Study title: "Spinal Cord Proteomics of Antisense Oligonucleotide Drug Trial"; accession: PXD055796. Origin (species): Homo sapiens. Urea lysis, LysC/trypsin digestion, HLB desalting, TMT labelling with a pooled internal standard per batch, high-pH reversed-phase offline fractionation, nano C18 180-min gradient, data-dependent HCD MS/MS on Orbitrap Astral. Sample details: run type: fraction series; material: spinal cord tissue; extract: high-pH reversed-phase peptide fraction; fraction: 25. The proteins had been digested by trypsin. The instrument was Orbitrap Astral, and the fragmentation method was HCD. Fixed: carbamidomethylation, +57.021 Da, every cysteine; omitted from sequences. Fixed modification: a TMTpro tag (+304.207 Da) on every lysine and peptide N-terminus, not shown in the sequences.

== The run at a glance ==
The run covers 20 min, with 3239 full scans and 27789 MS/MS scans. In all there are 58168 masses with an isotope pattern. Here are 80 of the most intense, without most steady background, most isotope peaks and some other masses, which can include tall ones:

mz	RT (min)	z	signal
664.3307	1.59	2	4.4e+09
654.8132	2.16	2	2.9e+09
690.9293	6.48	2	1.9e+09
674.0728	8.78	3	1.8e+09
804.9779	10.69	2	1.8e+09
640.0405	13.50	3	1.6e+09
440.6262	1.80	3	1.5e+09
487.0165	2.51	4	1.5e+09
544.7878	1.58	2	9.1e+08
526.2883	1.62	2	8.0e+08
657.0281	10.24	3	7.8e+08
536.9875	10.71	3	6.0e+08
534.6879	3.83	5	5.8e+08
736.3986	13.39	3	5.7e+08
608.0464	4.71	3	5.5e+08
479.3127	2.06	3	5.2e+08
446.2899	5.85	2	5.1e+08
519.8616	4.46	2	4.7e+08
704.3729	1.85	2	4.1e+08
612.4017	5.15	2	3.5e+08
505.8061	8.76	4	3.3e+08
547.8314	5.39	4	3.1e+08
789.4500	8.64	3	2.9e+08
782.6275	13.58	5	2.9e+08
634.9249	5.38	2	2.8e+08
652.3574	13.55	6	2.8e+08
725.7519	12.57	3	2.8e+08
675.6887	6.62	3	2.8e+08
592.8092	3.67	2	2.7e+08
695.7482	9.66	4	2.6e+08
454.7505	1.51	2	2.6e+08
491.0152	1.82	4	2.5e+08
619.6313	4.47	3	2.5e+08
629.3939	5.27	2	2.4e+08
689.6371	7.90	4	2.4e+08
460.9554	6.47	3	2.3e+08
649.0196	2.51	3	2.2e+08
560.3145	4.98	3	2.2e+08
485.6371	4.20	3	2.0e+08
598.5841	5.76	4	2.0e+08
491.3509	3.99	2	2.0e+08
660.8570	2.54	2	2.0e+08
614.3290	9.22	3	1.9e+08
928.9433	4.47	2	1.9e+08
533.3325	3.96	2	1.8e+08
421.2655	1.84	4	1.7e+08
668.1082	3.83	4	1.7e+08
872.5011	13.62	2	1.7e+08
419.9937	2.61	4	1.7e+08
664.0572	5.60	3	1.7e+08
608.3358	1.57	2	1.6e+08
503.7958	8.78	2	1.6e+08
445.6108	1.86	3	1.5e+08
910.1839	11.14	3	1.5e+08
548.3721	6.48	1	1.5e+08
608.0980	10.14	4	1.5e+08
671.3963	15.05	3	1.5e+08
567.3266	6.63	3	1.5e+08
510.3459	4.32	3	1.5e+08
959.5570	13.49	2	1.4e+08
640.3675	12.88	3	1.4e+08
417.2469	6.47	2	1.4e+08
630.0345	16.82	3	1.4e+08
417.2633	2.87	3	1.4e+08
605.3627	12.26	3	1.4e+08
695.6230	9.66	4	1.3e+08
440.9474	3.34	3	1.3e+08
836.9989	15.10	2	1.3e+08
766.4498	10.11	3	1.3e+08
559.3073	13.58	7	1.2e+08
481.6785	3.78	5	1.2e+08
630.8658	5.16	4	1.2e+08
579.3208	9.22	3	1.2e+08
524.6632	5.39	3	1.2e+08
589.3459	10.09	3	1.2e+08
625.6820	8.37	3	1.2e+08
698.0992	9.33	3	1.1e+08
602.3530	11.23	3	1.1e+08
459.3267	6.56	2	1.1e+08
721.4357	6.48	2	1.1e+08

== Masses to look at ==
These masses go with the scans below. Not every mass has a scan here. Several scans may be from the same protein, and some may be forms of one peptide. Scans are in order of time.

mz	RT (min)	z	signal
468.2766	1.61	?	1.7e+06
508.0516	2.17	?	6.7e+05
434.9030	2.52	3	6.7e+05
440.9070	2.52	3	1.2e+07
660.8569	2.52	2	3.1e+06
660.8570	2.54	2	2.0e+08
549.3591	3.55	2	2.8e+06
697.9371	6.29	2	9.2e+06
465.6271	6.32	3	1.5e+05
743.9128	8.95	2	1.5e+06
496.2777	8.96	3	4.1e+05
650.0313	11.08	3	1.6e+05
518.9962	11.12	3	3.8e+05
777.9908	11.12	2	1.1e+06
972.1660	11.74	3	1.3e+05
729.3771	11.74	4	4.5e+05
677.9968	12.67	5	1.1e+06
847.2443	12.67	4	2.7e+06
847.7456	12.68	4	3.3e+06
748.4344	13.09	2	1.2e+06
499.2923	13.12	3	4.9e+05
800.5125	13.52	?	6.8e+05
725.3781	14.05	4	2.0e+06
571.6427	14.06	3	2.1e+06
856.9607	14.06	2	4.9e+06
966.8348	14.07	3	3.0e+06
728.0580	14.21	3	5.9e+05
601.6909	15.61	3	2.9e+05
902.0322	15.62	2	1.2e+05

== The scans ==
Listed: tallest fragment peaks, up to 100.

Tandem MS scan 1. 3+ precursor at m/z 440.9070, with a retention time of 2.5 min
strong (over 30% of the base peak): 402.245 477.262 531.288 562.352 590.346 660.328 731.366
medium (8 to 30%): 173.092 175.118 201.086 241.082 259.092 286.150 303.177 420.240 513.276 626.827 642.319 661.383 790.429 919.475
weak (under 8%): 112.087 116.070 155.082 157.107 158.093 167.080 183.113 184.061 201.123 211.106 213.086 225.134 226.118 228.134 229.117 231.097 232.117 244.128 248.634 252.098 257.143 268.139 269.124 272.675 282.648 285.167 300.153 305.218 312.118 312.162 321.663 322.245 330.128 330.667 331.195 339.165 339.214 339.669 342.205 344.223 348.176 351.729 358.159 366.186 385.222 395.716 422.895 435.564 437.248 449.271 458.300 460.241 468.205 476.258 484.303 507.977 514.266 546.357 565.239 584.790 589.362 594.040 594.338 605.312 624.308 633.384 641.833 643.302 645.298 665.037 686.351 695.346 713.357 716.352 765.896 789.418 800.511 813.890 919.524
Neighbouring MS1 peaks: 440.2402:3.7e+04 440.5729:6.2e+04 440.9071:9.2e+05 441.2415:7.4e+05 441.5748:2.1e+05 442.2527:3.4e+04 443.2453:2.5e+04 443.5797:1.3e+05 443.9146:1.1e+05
Top candidate: DGLAEEVQR [0.99]
Ions assigned: {"y1": 175.118, "y2": 303.177, "y3": 402.245, "y4": 531.288, "y5": 660.328, "y5++": 330.667, "y6": 731.366, "y6++": 366.186, "b1": 420.240, "b2": 477.262, "b3": 590.346, "b4": 661.383, "b5": 790.429, "b6": 919.475, "y1-H2O": 157.107, "y1-NH3": 158.093, "y2-H2O": 285.167, "y2-NH3": 286.150, "y3-NH3": 385.222, "y4-H2O": 513.276, "y4-NH3": 514.266, "y4-H2O++": 257.143, "y5-H2O": 642.319, "y5-NH3": 643.302, "y5-H2O++": 321.663, "y6-H2O": 713.357, "a2": 449.271, "a3": 562.352, "a4": 633.384, "int(AE-CO)": 173.092, "int(AE)": 201.086, "int(EV-CO)": 201.123, "int(EV-H2O)": 211.106, "int(VQ)": 228.134, "int(EV)": 229.117, "int(EE-CO)": 231.097, "int(EE-H2O)": 241.082, "int(EE)": 259.092, "int(AEE-H2O)": 312.118, "int(AEE)": 330.128, "int(EEV)": 358.159, "imm(R-NH3)": 112.087}

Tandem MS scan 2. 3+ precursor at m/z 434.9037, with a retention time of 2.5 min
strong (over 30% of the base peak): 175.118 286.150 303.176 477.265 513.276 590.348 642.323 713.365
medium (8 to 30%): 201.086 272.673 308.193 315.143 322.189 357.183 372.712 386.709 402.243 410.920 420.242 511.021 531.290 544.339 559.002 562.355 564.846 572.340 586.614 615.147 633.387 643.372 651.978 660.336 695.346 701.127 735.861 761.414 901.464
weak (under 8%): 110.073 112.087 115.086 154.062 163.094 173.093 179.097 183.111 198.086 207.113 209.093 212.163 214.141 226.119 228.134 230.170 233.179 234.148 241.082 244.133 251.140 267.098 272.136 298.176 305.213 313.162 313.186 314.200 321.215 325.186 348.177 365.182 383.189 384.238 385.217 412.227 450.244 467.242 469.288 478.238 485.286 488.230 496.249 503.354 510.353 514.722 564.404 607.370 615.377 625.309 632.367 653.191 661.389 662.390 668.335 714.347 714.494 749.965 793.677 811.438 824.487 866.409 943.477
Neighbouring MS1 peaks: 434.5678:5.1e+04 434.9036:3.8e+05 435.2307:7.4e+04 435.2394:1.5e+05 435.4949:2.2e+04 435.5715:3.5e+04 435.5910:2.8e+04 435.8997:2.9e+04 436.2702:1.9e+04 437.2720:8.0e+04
Compared with scan 1, the neutral mass is about 18.01 Da lighter. Recurring here: scan 1's b1, b2, b3, b4, y1, y2, y3 and y4. Moved by the same mass, divided by the ion's charge: scan 1's b6 to 901.464, y5 to 642.323, y6 to 713.365, y6++ to 357.183.
Top candidate: DGLAE[Dehydrated]EVQR [0.60]; else DGLAEE[Dehydrated]VQR [0.20]
Same sequence; the site is what is uncertain.
Ions assigned (first sequence): {"y1": 175.118, "y2": 303.176, "y3": 402.243, "y4": 531.290, "y5": 642.323, "y6": 713.365, "y6++": 357.183, "b1": 420.242, "b2": 477.265, "b3": 590.348, "b4": 661.389, "b6": 901.464, "y2-NH3": 286.150, "y3-H2O": 384.238, "y3-NH3": 385.217, "y4-H2O": 513.276, "y6-H2O": 695.346, "y6-H2O++": 348.177, "b3-H2O": 572.340, "b4-H2O": 643.372, "a3": 562.355, "a4": 633.387, "int(VQ)": 228.134, "int(E[Dehydrated]E)": 241.082, "imm(R-NH3)": 112.087, "intact tag": 305.213}

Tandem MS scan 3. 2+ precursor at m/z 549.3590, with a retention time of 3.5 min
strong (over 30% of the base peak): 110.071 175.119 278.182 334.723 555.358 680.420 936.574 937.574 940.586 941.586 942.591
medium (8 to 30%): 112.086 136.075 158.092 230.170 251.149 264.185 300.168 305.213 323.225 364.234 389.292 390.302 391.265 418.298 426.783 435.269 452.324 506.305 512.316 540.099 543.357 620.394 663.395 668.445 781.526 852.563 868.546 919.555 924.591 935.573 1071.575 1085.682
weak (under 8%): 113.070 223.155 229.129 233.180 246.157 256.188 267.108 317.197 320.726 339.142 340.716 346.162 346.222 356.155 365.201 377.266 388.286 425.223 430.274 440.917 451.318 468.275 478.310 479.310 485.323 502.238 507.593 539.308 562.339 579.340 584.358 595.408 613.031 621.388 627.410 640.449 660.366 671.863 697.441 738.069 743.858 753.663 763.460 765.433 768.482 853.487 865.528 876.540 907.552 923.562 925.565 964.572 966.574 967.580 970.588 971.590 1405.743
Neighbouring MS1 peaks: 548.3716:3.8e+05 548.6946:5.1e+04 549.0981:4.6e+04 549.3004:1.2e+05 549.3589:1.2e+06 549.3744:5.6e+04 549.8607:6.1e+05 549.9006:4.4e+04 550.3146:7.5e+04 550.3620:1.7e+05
Top candidate: IHLLAAR [0.99]
Ions assigned: {"y1": 175.119, "y2": 246.157, "y3": 317.197, "y4": 430.274, "y5": 543.357, "y6": 680.420, "y6++": 340.716, "b1": 418.298, "b2": 555.358, "b3": 668.445, "b4": 781.526, "b4++": 391.265, "b5": 852.563, "b5++": 426.783, "y1-NH3": 158.092, "y2-NH3": 229.129, "y3-NH3": 300.168, "y6-NH3": 663.395, "a1": 390.302, "a3": 640.449, "int(HLL)": 364.234, "int(HLLA)": 435.269, "imm(H)": 110.071, "imm(R-NH3)": 112.086, "intact tag": 305.213}

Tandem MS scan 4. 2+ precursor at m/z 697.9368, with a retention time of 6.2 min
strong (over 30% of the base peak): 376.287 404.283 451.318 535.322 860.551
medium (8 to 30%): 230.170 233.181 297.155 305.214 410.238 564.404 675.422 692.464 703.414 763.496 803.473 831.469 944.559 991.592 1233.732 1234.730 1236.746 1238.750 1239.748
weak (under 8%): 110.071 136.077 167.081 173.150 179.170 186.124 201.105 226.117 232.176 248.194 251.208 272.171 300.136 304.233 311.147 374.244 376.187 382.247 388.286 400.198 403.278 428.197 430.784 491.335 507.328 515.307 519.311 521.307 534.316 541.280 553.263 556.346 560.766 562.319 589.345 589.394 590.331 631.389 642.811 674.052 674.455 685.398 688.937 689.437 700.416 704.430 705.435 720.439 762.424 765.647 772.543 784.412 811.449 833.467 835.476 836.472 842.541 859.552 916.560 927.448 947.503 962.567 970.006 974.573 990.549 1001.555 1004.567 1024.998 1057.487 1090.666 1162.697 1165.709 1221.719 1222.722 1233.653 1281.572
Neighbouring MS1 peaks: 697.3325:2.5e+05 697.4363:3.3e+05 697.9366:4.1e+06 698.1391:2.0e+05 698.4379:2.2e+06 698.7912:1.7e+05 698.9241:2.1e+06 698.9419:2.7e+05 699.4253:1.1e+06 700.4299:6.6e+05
Top candidate: VMPAQLK [0.99]
Ions assigned: {"y1": 451.318, "y2": 564.404, "y3": 692.464, "y4": 763.496, "y4++": 382.247, "y5": 860.551, "y5++": 430.784, "y6": 991.592, "b1": 404.283, "b2": 535.322, "b4": 703.414, "b5": 831.469, "b6": 944.559, "y3-H2O": 674.455, "y6-NH3": 974.573, "b4-H2O": 685.398, "a1": 376.287, "a2": 507.328, "a4": 675.422, "a5": 803.473, "a6": 916.560, "precursor-H2O++": 688.937, "precursor-NH3++": 689.437, "int(PAQ)": 297.155, "int(MPA)": 300.136, "int(PAQL)": 410.238, "int(MPAQ)": 428.197, "intact tag": 305.214}

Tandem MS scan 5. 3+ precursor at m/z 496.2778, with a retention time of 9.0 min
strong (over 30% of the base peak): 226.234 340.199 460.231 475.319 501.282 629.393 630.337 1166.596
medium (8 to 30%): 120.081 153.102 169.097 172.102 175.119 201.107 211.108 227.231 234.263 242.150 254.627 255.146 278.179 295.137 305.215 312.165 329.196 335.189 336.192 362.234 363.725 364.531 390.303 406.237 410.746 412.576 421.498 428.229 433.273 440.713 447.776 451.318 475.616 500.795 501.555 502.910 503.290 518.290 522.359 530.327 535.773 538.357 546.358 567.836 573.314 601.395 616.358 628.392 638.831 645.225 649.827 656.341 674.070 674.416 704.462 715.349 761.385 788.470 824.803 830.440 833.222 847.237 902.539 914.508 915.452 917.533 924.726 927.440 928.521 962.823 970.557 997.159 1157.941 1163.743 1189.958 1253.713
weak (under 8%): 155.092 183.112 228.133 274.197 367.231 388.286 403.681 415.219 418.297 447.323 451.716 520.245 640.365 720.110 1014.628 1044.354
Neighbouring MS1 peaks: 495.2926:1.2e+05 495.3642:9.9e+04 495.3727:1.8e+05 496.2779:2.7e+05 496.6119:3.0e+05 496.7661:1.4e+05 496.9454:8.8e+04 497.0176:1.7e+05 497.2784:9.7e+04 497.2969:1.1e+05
Top candidate: LGPGPMGLMGPR [0.99]
Ions assigned: {"y1": 175.119, "y3": 329.196, "y4": 460.231, "y5": 573.314, "y6": 630.337, "y7": 761.385, "y9": 915.452, "b1": 418.297, "b2": 475.319, "b4": 629.393, "b7": 914.508, "y2-NH3": 255.146, "y3-NH3": 312.165, "a1": 390.303, "a2": 447.323, "a4": 601.395, "intact tag": 305.215}

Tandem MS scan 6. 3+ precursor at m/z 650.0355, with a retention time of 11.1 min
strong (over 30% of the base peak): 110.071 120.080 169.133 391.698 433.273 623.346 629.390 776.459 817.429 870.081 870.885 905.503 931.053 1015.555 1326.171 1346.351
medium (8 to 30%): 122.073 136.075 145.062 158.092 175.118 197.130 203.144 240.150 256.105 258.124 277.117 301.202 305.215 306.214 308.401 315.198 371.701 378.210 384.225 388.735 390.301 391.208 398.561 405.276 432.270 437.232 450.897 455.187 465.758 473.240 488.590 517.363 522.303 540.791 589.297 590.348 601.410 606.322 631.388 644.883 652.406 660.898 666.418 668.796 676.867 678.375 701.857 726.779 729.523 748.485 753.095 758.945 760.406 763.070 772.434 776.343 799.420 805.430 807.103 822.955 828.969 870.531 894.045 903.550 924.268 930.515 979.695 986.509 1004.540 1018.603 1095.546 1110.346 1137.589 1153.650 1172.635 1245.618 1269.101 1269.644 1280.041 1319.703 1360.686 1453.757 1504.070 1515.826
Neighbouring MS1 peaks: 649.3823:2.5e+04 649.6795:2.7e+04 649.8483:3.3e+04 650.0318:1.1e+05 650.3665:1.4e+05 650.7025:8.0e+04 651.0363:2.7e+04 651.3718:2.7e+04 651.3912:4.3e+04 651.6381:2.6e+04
Top candidate: QPVFELLGHTYAIR [0.99]
Ions assigned: {"y1": 175.118, "y4": 522.303, "y5": 623.346, "y6": 760.406, "y7": 817.429, "y8": 930.515, "y8++": 465.758, "y10": 1172.635, "y11": 1319.703, "y13": 1515.826, "b1": 433.273, "b3": 629.390, "b4": 776.459, "b5": 905.503, "y1-NH3": 158.092, "y5-NH3": 606.322, "y6-H2O++": 371.701, "y7-H2O": 799.420, "a1": 405.276, "int(FE)": 277.117, "int(PVFE)": 473.240, "imm(H)": 110.071, "imm(F)": 120.080, "imm(Y)": 136.075, "intact tag": 305.215}

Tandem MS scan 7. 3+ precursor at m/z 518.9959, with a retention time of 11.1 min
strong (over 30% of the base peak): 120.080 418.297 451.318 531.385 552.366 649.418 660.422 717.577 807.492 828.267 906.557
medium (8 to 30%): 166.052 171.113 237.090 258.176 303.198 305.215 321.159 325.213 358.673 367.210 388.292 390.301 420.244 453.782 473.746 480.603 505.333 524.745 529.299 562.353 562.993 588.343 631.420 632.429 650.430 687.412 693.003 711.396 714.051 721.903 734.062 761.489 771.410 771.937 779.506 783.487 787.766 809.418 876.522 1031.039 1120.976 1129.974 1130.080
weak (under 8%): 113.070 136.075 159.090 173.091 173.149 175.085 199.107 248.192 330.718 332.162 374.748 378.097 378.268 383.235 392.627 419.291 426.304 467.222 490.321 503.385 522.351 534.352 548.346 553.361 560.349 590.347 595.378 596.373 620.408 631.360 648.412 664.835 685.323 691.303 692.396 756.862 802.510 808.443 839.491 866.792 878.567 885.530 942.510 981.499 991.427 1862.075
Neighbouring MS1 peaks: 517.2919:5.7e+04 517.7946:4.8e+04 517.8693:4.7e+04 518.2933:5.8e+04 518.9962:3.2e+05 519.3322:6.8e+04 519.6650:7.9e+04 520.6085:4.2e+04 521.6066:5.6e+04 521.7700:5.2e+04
Top candidate: IIEFVPTK [0.99]
Ions assigned: {"y1": 451.318, "y2": 552.366, "y3": 649.418, "y3++": 325.213, "y4++": 374.748, "b1": 418.297, "b2": 531.385, "b3": 660.422, "b4": 807.492, "b5": 906.557, "y2-H2O": 534.352, "a1": 390.301, "a2": 503.385, "a3": 632.429, "a5": 878.567, "int(PT-CO)": 171.113, "int(PT)": 199.107, "imm(F)": 120.080, "intact tag": 305.215}

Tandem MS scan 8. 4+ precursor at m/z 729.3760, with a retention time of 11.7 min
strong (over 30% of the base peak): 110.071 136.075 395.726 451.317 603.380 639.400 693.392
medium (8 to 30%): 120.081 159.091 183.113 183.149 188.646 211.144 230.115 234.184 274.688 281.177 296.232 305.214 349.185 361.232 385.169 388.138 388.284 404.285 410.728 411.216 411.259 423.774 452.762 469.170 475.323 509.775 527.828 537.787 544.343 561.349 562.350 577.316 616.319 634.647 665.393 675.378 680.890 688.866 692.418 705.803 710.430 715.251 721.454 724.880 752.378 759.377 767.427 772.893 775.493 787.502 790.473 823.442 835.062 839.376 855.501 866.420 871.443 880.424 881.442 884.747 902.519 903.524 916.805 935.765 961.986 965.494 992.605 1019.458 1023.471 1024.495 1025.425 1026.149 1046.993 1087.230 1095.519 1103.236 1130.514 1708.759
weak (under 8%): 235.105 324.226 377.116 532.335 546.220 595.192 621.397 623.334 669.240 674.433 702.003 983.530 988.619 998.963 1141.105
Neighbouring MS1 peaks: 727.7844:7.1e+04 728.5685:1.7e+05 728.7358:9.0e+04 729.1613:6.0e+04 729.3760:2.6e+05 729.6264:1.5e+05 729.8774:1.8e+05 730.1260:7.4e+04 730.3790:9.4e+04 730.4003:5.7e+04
Top candidate: VASMPLISSTCDM[Oxidation]VSAAYASTK [0.90]
Ions assigned: {"y1": 451.317, "y3": 639.400, "y4": 710.430, "b1": 404.285, "b2": 475.323, "b3": 562.350, "b4": 693.392, "b6": 903.524, "y3-H2O": 621.397, "y4-H2O": 692.418, "y5-H2O": 855.501, "b3-H2O": 544.343, "b4-H2O": 675.378, "a4": 665.393, "precursor-H2O++++": 724.880, "int(SAA)": 230.115, "int(PLI)": 324.226, "int(PLIS)": 411.259, "imm(Y)": 136.075, "intact tag": 305.214}

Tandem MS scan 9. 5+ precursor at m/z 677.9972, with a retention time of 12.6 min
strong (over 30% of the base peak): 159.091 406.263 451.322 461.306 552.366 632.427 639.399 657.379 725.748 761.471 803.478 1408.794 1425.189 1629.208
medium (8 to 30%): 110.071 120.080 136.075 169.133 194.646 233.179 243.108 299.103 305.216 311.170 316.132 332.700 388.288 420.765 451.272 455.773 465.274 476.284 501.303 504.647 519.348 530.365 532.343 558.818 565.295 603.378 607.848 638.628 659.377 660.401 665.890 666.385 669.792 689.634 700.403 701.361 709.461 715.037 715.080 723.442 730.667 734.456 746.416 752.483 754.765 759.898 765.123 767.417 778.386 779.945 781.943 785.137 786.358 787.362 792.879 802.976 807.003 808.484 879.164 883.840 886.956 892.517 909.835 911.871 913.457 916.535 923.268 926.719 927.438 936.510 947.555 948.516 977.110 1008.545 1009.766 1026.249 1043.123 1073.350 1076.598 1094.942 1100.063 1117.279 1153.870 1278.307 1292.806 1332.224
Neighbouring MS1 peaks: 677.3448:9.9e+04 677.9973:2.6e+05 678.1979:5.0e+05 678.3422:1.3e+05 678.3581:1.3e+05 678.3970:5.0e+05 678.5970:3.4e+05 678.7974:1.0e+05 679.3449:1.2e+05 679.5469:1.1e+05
Top candidate: TILEWEPKPVNQVYTVQISTK [0.99]
Ions assigned: {"y1": 451.322, "y2": 552.366, "y3": 639.399, "y4": 752.483, "b1": 406.263, "b2": 519.348, "b3": 632.427, "b4": 761.471, "b5": 947.555, "b6": 1076.598, "b8++": 803.478, "b19-H2O++": 1408.794, "int(PVN)": 311.170, "int(PVNQVY)": 701.361, "imm(Y)": 136.075, "imm(W)": 159.091, "intact tag": 305.216}

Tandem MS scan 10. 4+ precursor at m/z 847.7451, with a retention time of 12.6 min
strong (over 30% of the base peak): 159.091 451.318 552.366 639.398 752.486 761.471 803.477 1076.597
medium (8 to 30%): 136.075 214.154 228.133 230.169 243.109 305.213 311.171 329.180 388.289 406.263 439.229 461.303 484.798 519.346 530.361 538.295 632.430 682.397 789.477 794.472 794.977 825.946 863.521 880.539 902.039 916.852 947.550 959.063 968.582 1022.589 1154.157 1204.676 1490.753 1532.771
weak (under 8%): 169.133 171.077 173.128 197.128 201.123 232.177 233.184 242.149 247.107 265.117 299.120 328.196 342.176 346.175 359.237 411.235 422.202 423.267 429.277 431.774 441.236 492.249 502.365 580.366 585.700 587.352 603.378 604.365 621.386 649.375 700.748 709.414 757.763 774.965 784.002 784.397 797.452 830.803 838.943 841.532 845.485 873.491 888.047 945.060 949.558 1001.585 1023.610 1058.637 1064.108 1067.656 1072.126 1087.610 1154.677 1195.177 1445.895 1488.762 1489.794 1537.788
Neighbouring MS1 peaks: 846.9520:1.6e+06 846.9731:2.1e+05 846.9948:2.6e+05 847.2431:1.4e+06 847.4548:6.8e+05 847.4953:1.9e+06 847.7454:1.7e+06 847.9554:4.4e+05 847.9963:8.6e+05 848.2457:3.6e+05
Top candidate: TILEWEPKPVNQVYTVQISTK at M+2 [0.99]
Ions assigned: {"y1": 451.318, "y2": 552.366, "y3": 639.398, "y4": 752.486, "y5": 880.539, "b1": 406.263, "b2": 519.346, "b3": 632.430, "b4": 761.471, "b5": 947.550, "b6": 1076.597, "b8++": 803.477, "b12++": 1022.589, "b13++": 1072.126, "y3-H2O": 621.386, "y5-NH3": 863.521, "y5-H2O++": 431.774, "b8-H2O++": 794.472, "b11-H2O++": 949.558, "b15-H2O++": 1195.177, "int(PV-CO)": 169.133, "int(TV-CO)": 173.128, "int(PV)": 197.128, "int(TV)": 201.123, "int(QI-CO)": 214.154, "int(QV)": 228.133, "int(QI)": 242.149, "int(NQ)": 243.109, "int(YT-H2O)": 247.107, "int(YT)": 265.117, "int(PVN)": 311.171, "int(TVQ)": 329.180, "int(VNQ)": 342.176, "int(PVNQ)": 439.229, "int(PK-CO)": 502.365, "int(PK)": 530.361, "int(PVNQV)": 538.295, "int(WEPK)": 845.485, "int(PKPVNQ)": 968.582, "imm(Y)": 136.075, "imm(W)": 159.091, "intact tag": 305.213, "b8-H2O++ 13C": 794.977}

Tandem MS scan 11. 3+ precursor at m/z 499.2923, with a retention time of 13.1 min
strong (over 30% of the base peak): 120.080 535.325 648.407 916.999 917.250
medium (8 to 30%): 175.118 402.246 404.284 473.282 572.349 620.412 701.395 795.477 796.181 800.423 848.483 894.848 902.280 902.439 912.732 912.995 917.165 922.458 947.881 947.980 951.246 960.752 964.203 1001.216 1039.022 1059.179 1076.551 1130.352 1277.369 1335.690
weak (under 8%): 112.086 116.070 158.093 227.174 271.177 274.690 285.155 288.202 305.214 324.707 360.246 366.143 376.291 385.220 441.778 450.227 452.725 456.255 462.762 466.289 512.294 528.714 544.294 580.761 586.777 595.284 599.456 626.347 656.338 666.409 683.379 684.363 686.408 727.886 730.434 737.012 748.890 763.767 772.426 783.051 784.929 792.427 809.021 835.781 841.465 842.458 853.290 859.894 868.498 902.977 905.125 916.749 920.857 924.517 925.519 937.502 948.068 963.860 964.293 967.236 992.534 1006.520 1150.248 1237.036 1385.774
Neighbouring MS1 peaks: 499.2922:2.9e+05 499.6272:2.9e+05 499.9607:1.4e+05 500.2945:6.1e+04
Top candidate: VMLFEVANLR [0.99]
Ions assigned: {"y1": 175.118, "y2": 288.202, "y3": 402.246, "y4": 473.282, "y5": 572.349, "y6": 701.395, "b1": 404.284, "b2": 535.325, "b3": 648.407, "b4": 795.477, "b5": 924.517, "y1-NH3": 158.093, "y2-NH3": 271.177, "y3-NH3": 385.220, "y4-NH3": 456.255, "y6-H2O": 683.379, "y6-NH3": 684.363, "a1": 376.291, "a3": 620.412, "int(VAN)": 285.155, "imm(R-NH3)": 112.086, "imm(F)": 120.080, "intact tag": 305.214, "b5 13C": 925.519}

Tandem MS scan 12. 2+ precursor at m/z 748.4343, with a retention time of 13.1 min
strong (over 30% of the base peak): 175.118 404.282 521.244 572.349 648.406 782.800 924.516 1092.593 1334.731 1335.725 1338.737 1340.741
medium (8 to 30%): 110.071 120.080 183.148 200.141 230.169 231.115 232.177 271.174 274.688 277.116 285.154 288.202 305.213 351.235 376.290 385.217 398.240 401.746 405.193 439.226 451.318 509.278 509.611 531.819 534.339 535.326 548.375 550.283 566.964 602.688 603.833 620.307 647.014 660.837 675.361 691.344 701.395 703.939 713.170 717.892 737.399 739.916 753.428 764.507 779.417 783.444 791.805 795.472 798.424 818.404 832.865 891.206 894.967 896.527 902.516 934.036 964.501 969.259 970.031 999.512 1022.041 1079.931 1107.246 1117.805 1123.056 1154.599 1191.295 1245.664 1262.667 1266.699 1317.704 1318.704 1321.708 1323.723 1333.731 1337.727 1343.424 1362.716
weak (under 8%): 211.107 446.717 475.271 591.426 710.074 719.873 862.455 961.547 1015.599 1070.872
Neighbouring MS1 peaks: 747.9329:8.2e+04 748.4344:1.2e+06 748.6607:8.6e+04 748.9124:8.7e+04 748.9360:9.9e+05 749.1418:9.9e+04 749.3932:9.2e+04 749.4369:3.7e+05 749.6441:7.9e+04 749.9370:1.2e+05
Same neutral mass as scan 11, at another charge and at about the same time. Recurring here: that scan's b2, b3, b4, b5, y1, y2, y5 and y6.
Top candidate: VMLFEVANLR [0.99]
Ions assigned: {"y1": 175.118, "y2": 288.202, "y5": 572.349, "y6": 701.395, "y8": 961.547, "y9": 1092.593, "b1": 404.282, "b2": 535.326, "b3": 648.406, "b4": 795.472, "b5": 924.516, "y2-NH3": 271.174, "y3-NH3": 385.217, "a1": 376.290, "a5": 896.527, "precursor-NH3++": 739.916, "int(VAN)": 285.154, "int(VANL)": 398.240, "int(MLFE)": 521.244, "imm(F)": 120.080, "intact tag": 305.213}

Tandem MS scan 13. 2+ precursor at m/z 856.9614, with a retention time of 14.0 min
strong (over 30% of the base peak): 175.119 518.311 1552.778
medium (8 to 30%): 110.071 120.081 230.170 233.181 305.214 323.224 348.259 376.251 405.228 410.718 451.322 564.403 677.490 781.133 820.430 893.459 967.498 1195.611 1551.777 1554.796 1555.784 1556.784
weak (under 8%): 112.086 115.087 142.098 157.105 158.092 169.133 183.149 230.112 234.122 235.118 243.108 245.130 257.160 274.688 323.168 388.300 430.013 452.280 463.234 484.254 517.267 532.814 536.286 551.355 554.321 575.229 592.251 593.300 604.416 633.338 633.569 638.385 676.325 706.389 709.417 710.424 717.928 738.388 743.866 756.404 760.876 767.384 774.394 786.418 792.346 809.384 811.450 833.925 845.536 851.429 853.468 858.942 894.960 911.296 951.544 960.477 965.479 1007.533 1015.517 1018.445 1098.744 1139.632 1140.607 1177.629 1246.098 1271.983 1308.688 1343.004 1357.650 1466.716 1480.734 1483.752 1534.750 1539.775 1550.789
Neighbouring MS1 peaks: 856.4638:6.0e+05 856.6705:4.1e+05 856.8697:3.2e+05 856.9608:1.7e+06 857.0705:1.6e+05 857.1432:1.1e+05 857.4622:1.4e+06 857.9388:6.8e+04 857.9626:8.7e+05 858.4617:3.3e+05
Top candidate: ACGLNFIDLMVR [0.99]
Ions assigned: {"y1": 175.119, "y3": 405.228, "y4": 518.311, "y5": 633.338, "y8": 1007.533, "y10": 1177.629, "b1": 376.251, "b2": 536.286, "b3": 593.300, "b4": 706.389, "b5": 820.430, "b6": 967.498, "b8": 1195.611, "b9": 1308.688, "y1-NH3": 158.092, "y2-NH3": 257.160, "a1": 348.259, "imm(R-NH3)": 112.086, "imm(F)": 120.081, "intact tag": 305.214}

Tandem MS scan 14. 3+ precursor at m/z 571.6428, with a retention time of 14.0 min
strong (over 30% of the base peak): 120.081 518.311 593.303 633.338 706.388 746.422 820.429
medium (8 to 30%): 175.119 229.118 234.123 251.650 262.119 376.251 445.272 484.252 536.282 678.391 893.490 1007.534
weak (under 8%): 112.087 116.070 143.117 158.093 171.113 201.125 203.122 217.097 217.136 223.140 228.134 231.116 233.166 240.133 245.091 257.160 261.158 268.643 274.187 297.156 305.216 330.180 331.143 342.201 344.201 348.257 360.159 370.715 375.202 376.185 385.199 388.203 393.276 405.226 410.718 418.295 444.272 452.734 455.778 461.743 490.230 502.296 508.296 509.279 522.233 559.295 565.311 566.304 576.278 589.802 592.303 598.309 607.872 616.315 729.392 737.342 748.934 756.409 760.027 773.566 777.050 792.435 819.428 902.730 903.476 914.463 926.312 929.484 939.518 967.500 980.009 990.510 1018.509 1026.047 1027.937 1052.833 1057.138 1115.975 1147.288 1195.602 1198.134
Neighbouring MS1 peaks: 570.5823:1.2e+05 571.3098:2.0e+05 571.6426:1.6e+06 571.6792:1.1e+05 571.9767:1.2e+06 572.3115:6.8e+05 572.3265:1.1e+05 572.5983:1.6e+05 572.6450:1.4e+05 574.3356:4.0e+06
The same neutral mass as scan 13, at another charge and at about the same time. Shared peaks include scan 13's b5, b6, b8, y1, y3, y4, y5 and y8.
Top candidate: ACGLNFIDLMVR [0.99]
Ions assigned: {"y1": 175.119, "y2": 274.187, "y3": 405.226, "y4": 518.311, "y5": 633.338, "y6": 746.422, "y7": 893.490, "y8": 1007.534, "b1": 376.251, "b2": 536.282, "b3": 593.303, "b4": 706.388, "b5": 820.429, "b6": 967.500, "b8": 1195.602, "y1-NH3": 158.093, "y2-NH3": 257.160, "y3-NH3": 388.203, "y5-NH3": 616.315, "y6-NH3": 729.392, "y8-NH3": 990.510, "a1": 348.257, "a3": 565.311, "a4": 678.391, "a5": 792.435, "int(GL-CO)": 143.117, "int(GL)": 171.113, "int(ID-CO)": 201.125, "int(MV-CO)": 203.122, "int(LN)": 228.134, "int(ID)": 229.118, "int(MV)": 231.116, "int(FI-CO)": 233.166, "int(NF-CO)": 234.123, "int(FI)": 261.158, "int(NF)": 262.119, "int(CGL)": 331.143, "int(IDL)": 342.201, "int(LMV)": 344.201, "int(DLM)": 360.159, "int(LNF)": 375.202, "int(FID)": 376.185, "int(NFID)": 490.230, "imm(R-NH3)": 112.087, "imm(F)": 120.081, "intact tag": 305.216}

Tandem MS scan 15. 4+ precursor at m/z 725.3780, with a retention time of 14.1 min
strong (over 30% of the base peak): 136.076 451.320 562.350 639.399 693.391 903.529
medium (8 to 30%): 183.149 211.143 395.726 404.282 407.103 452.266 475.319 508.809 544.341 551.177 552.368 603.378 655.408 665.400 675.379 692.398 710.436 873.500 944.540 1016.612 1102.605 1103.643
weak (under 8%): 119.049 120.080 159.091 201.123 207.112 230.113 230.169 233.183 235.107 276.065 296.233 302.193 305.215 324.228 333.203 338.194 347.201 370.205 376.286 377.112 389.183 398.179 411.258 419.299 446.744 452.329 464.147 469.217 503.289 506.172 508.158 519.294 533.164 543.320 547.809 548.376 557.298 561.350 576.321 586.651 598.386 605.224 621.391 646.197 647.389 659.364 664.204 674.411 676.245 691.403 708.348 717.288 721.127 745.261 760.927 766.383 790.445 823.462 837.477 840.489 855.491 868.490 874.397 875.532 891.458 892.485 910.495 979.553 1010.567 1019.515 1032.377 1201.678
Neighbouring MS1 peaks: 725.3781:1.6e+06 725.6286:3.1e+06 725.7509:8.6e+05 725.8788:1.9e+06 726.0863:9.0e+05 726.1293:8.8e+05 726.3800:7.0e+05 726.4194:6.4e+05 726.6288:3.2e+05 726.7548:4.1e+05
Against scan 8, the neutral mass is about 15.99 Da lighter. The peaks in common include that scan's b1, b2, b3, b4, b6, y1, y3 and y4.
Top candidate: VASMPLISSTCDMVSAAYASTK [0.99]
Ions assigned: {"y1": 451.320, "y2": 552.368, "y3": 639.399, "y4": 710.436, "y5": 873.500, "y6": 944.540, "y8": 1102.605, "y9": 1201.678, "b1": 404.282, "b2": 475.319, "b3": 562.350, "b4": 693.391, "b5": 790.445, "b6": 903.529, "b7": 1016.612, "b8": 1103.643, "y3-H2O": 621.391, "y5-H2O": 855.491, "b3-H2O": 544.341, "b4-H2O": 675.379, "a1": 376.286, "a4": 665.400, "a6": 875.532, "precursor-NH3++++": 721.127, "int(PL-CO)": 183.149, "int(IS)": 201.123, "int(AY-CO)": 207.112, "int(PL)": 211.143, "int(SAA)": 230.113, "int(AY)": 235.107, "int(CD)": 276.065, "int(PLI)": 324.228, "int(TCD)": 377.112, "int(MVSA)": 389.183, "int(CDM)": 407.103, "int(PLIS)": 411.258, "int(STCD)": 464.147, "int(CDMV)": 506.172, "imm(Y)": 136.076, "intact tag": 305.215}

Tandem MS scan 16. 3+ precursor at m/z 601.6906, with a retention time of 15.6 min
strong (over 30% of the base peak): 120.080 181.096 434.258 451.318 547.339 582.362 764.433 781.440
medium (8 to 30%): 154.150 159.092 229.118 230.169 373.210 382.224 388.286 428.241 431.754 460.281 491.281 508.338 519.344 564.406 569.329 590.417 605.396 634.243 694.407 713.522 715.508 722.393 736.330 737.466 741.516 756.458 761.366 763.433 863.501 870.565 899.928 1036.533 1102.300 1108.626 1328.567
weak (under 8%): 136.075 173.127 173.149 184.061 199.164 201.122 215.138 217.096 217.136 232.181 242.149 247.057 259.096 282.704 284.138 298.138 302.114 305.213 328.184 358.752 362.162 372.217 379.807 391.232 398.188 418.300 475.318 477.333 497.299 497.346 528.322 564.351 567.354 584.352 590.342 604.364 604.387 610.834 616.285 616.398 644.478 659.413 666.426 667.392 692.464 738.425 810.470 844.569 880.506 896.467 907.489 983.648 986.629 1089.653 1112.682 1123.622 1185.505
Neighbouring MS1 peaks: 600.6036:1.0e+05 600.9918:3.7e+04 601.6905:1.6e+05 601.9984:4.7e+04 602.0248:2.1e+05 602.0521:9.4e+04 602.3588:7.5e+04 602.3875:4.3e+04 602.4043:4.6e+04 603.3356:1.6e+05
Top candidate: EIFSVLDLMK [0.99]
Ions assigned: {"y1": 451.318, "y2": 582.362, "y4": 810.470, "b1": 434.258, "b2": 547.339, "b3": 694.407, "b4": 781.440, "b5": 880.506, "b7": 1108.626, "y2-H2O": 564.351, "b4-H2O": 763.433, "a2": 519.344, "int(VLD)": 328.184, "imm(F)": 120.080, "intact tag": 305.213}

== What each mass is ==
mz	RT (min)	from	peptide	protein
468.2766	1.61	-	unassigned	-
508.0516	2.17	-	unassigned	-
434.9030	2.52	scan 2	DGLAE[Dehydrated]EVQR (uncertain)	INA, if the peptide is right
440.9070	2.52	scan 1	DGLAEEVQR	INA
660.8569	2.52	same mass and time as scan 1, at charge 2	DGLAEEVQR	INA
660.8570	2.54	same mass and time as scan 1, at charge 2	DGLAEEVQR	INA
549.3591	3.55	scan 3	IHLLAAR	ESYT1
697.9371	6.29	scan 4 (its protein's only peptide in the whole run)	VMPAQLK	PSMD1 (rests on one peptide)
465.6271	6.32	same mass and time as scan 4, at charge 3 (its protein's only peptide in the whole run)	VMPAQLK	PSMD1 (rests on one peptide)
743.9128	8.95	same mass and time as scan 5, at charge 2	LGPGPMGLMGPR	COL1A2
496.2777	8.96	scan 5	LGPGPMGLMGPR	COL1A2
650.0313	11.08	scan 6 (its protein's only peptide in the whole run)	QPVFELLGHTYAIR	PEX7 (rests on one peptide)
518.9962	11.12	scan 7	IIEFVPTK	ACACA
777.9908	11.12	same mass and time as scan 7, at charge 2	IIEFVPTK	ACACA
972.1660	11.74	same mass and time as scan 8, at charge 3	VASMPLISSTCDM[Oxidation]VSAAYASTK	PLIN3
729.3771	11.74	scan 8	VASMPLISSTCDM[Oxidation]VSAAYASTK	PLIN3
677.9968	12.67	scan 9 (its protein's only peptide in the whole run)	TILEWEPKPVNQVYTVQISTK	F3 (rests on one peptide)
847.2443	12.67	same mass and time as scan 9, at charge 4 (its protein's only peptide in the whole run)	TILEWEPKPVNQVYTVQISTK	F3 (rests on one peptide)
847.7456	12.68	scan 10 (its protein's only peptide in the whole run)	TILEWEPKPVNQVYTVQISTK at M+2	F3 (rests on one peptide)
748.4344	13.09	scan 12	VMLFEVANLR	VAT1L
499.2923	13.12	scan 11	VMLFEVANLR	VAT1L
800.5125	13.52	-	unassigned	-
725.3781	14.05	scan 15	VASMPLISSTCDMVSAAYASTK	PLIN3
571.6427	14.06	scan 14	ACGLNFIDLMVR	VAT1L
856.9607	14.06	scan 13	ACGLNFIDLMVR	VAT1L
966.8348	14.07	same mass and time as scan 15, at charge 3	VASMPLISSTCDMVSAAYASTK	PLIN3
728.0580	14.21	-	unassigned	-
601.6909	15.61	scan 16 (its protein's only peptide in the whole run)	EIFSVLDLMK	TCP11L1 (rests on one peptide)
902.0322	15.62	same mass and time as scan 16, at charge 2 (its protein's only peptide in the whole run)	EIFSVLDLMK	TCP11L1 (rests on one peptide)

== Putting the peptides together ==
- Scans 11, 12, 13 and 14: 2 peptides of Synaptic vesicle membrane protein VAT-1 homolog-like (VAT1L, Q9HCJ6). These scans cover residues 77-88 and 170-179 of its 419 residues.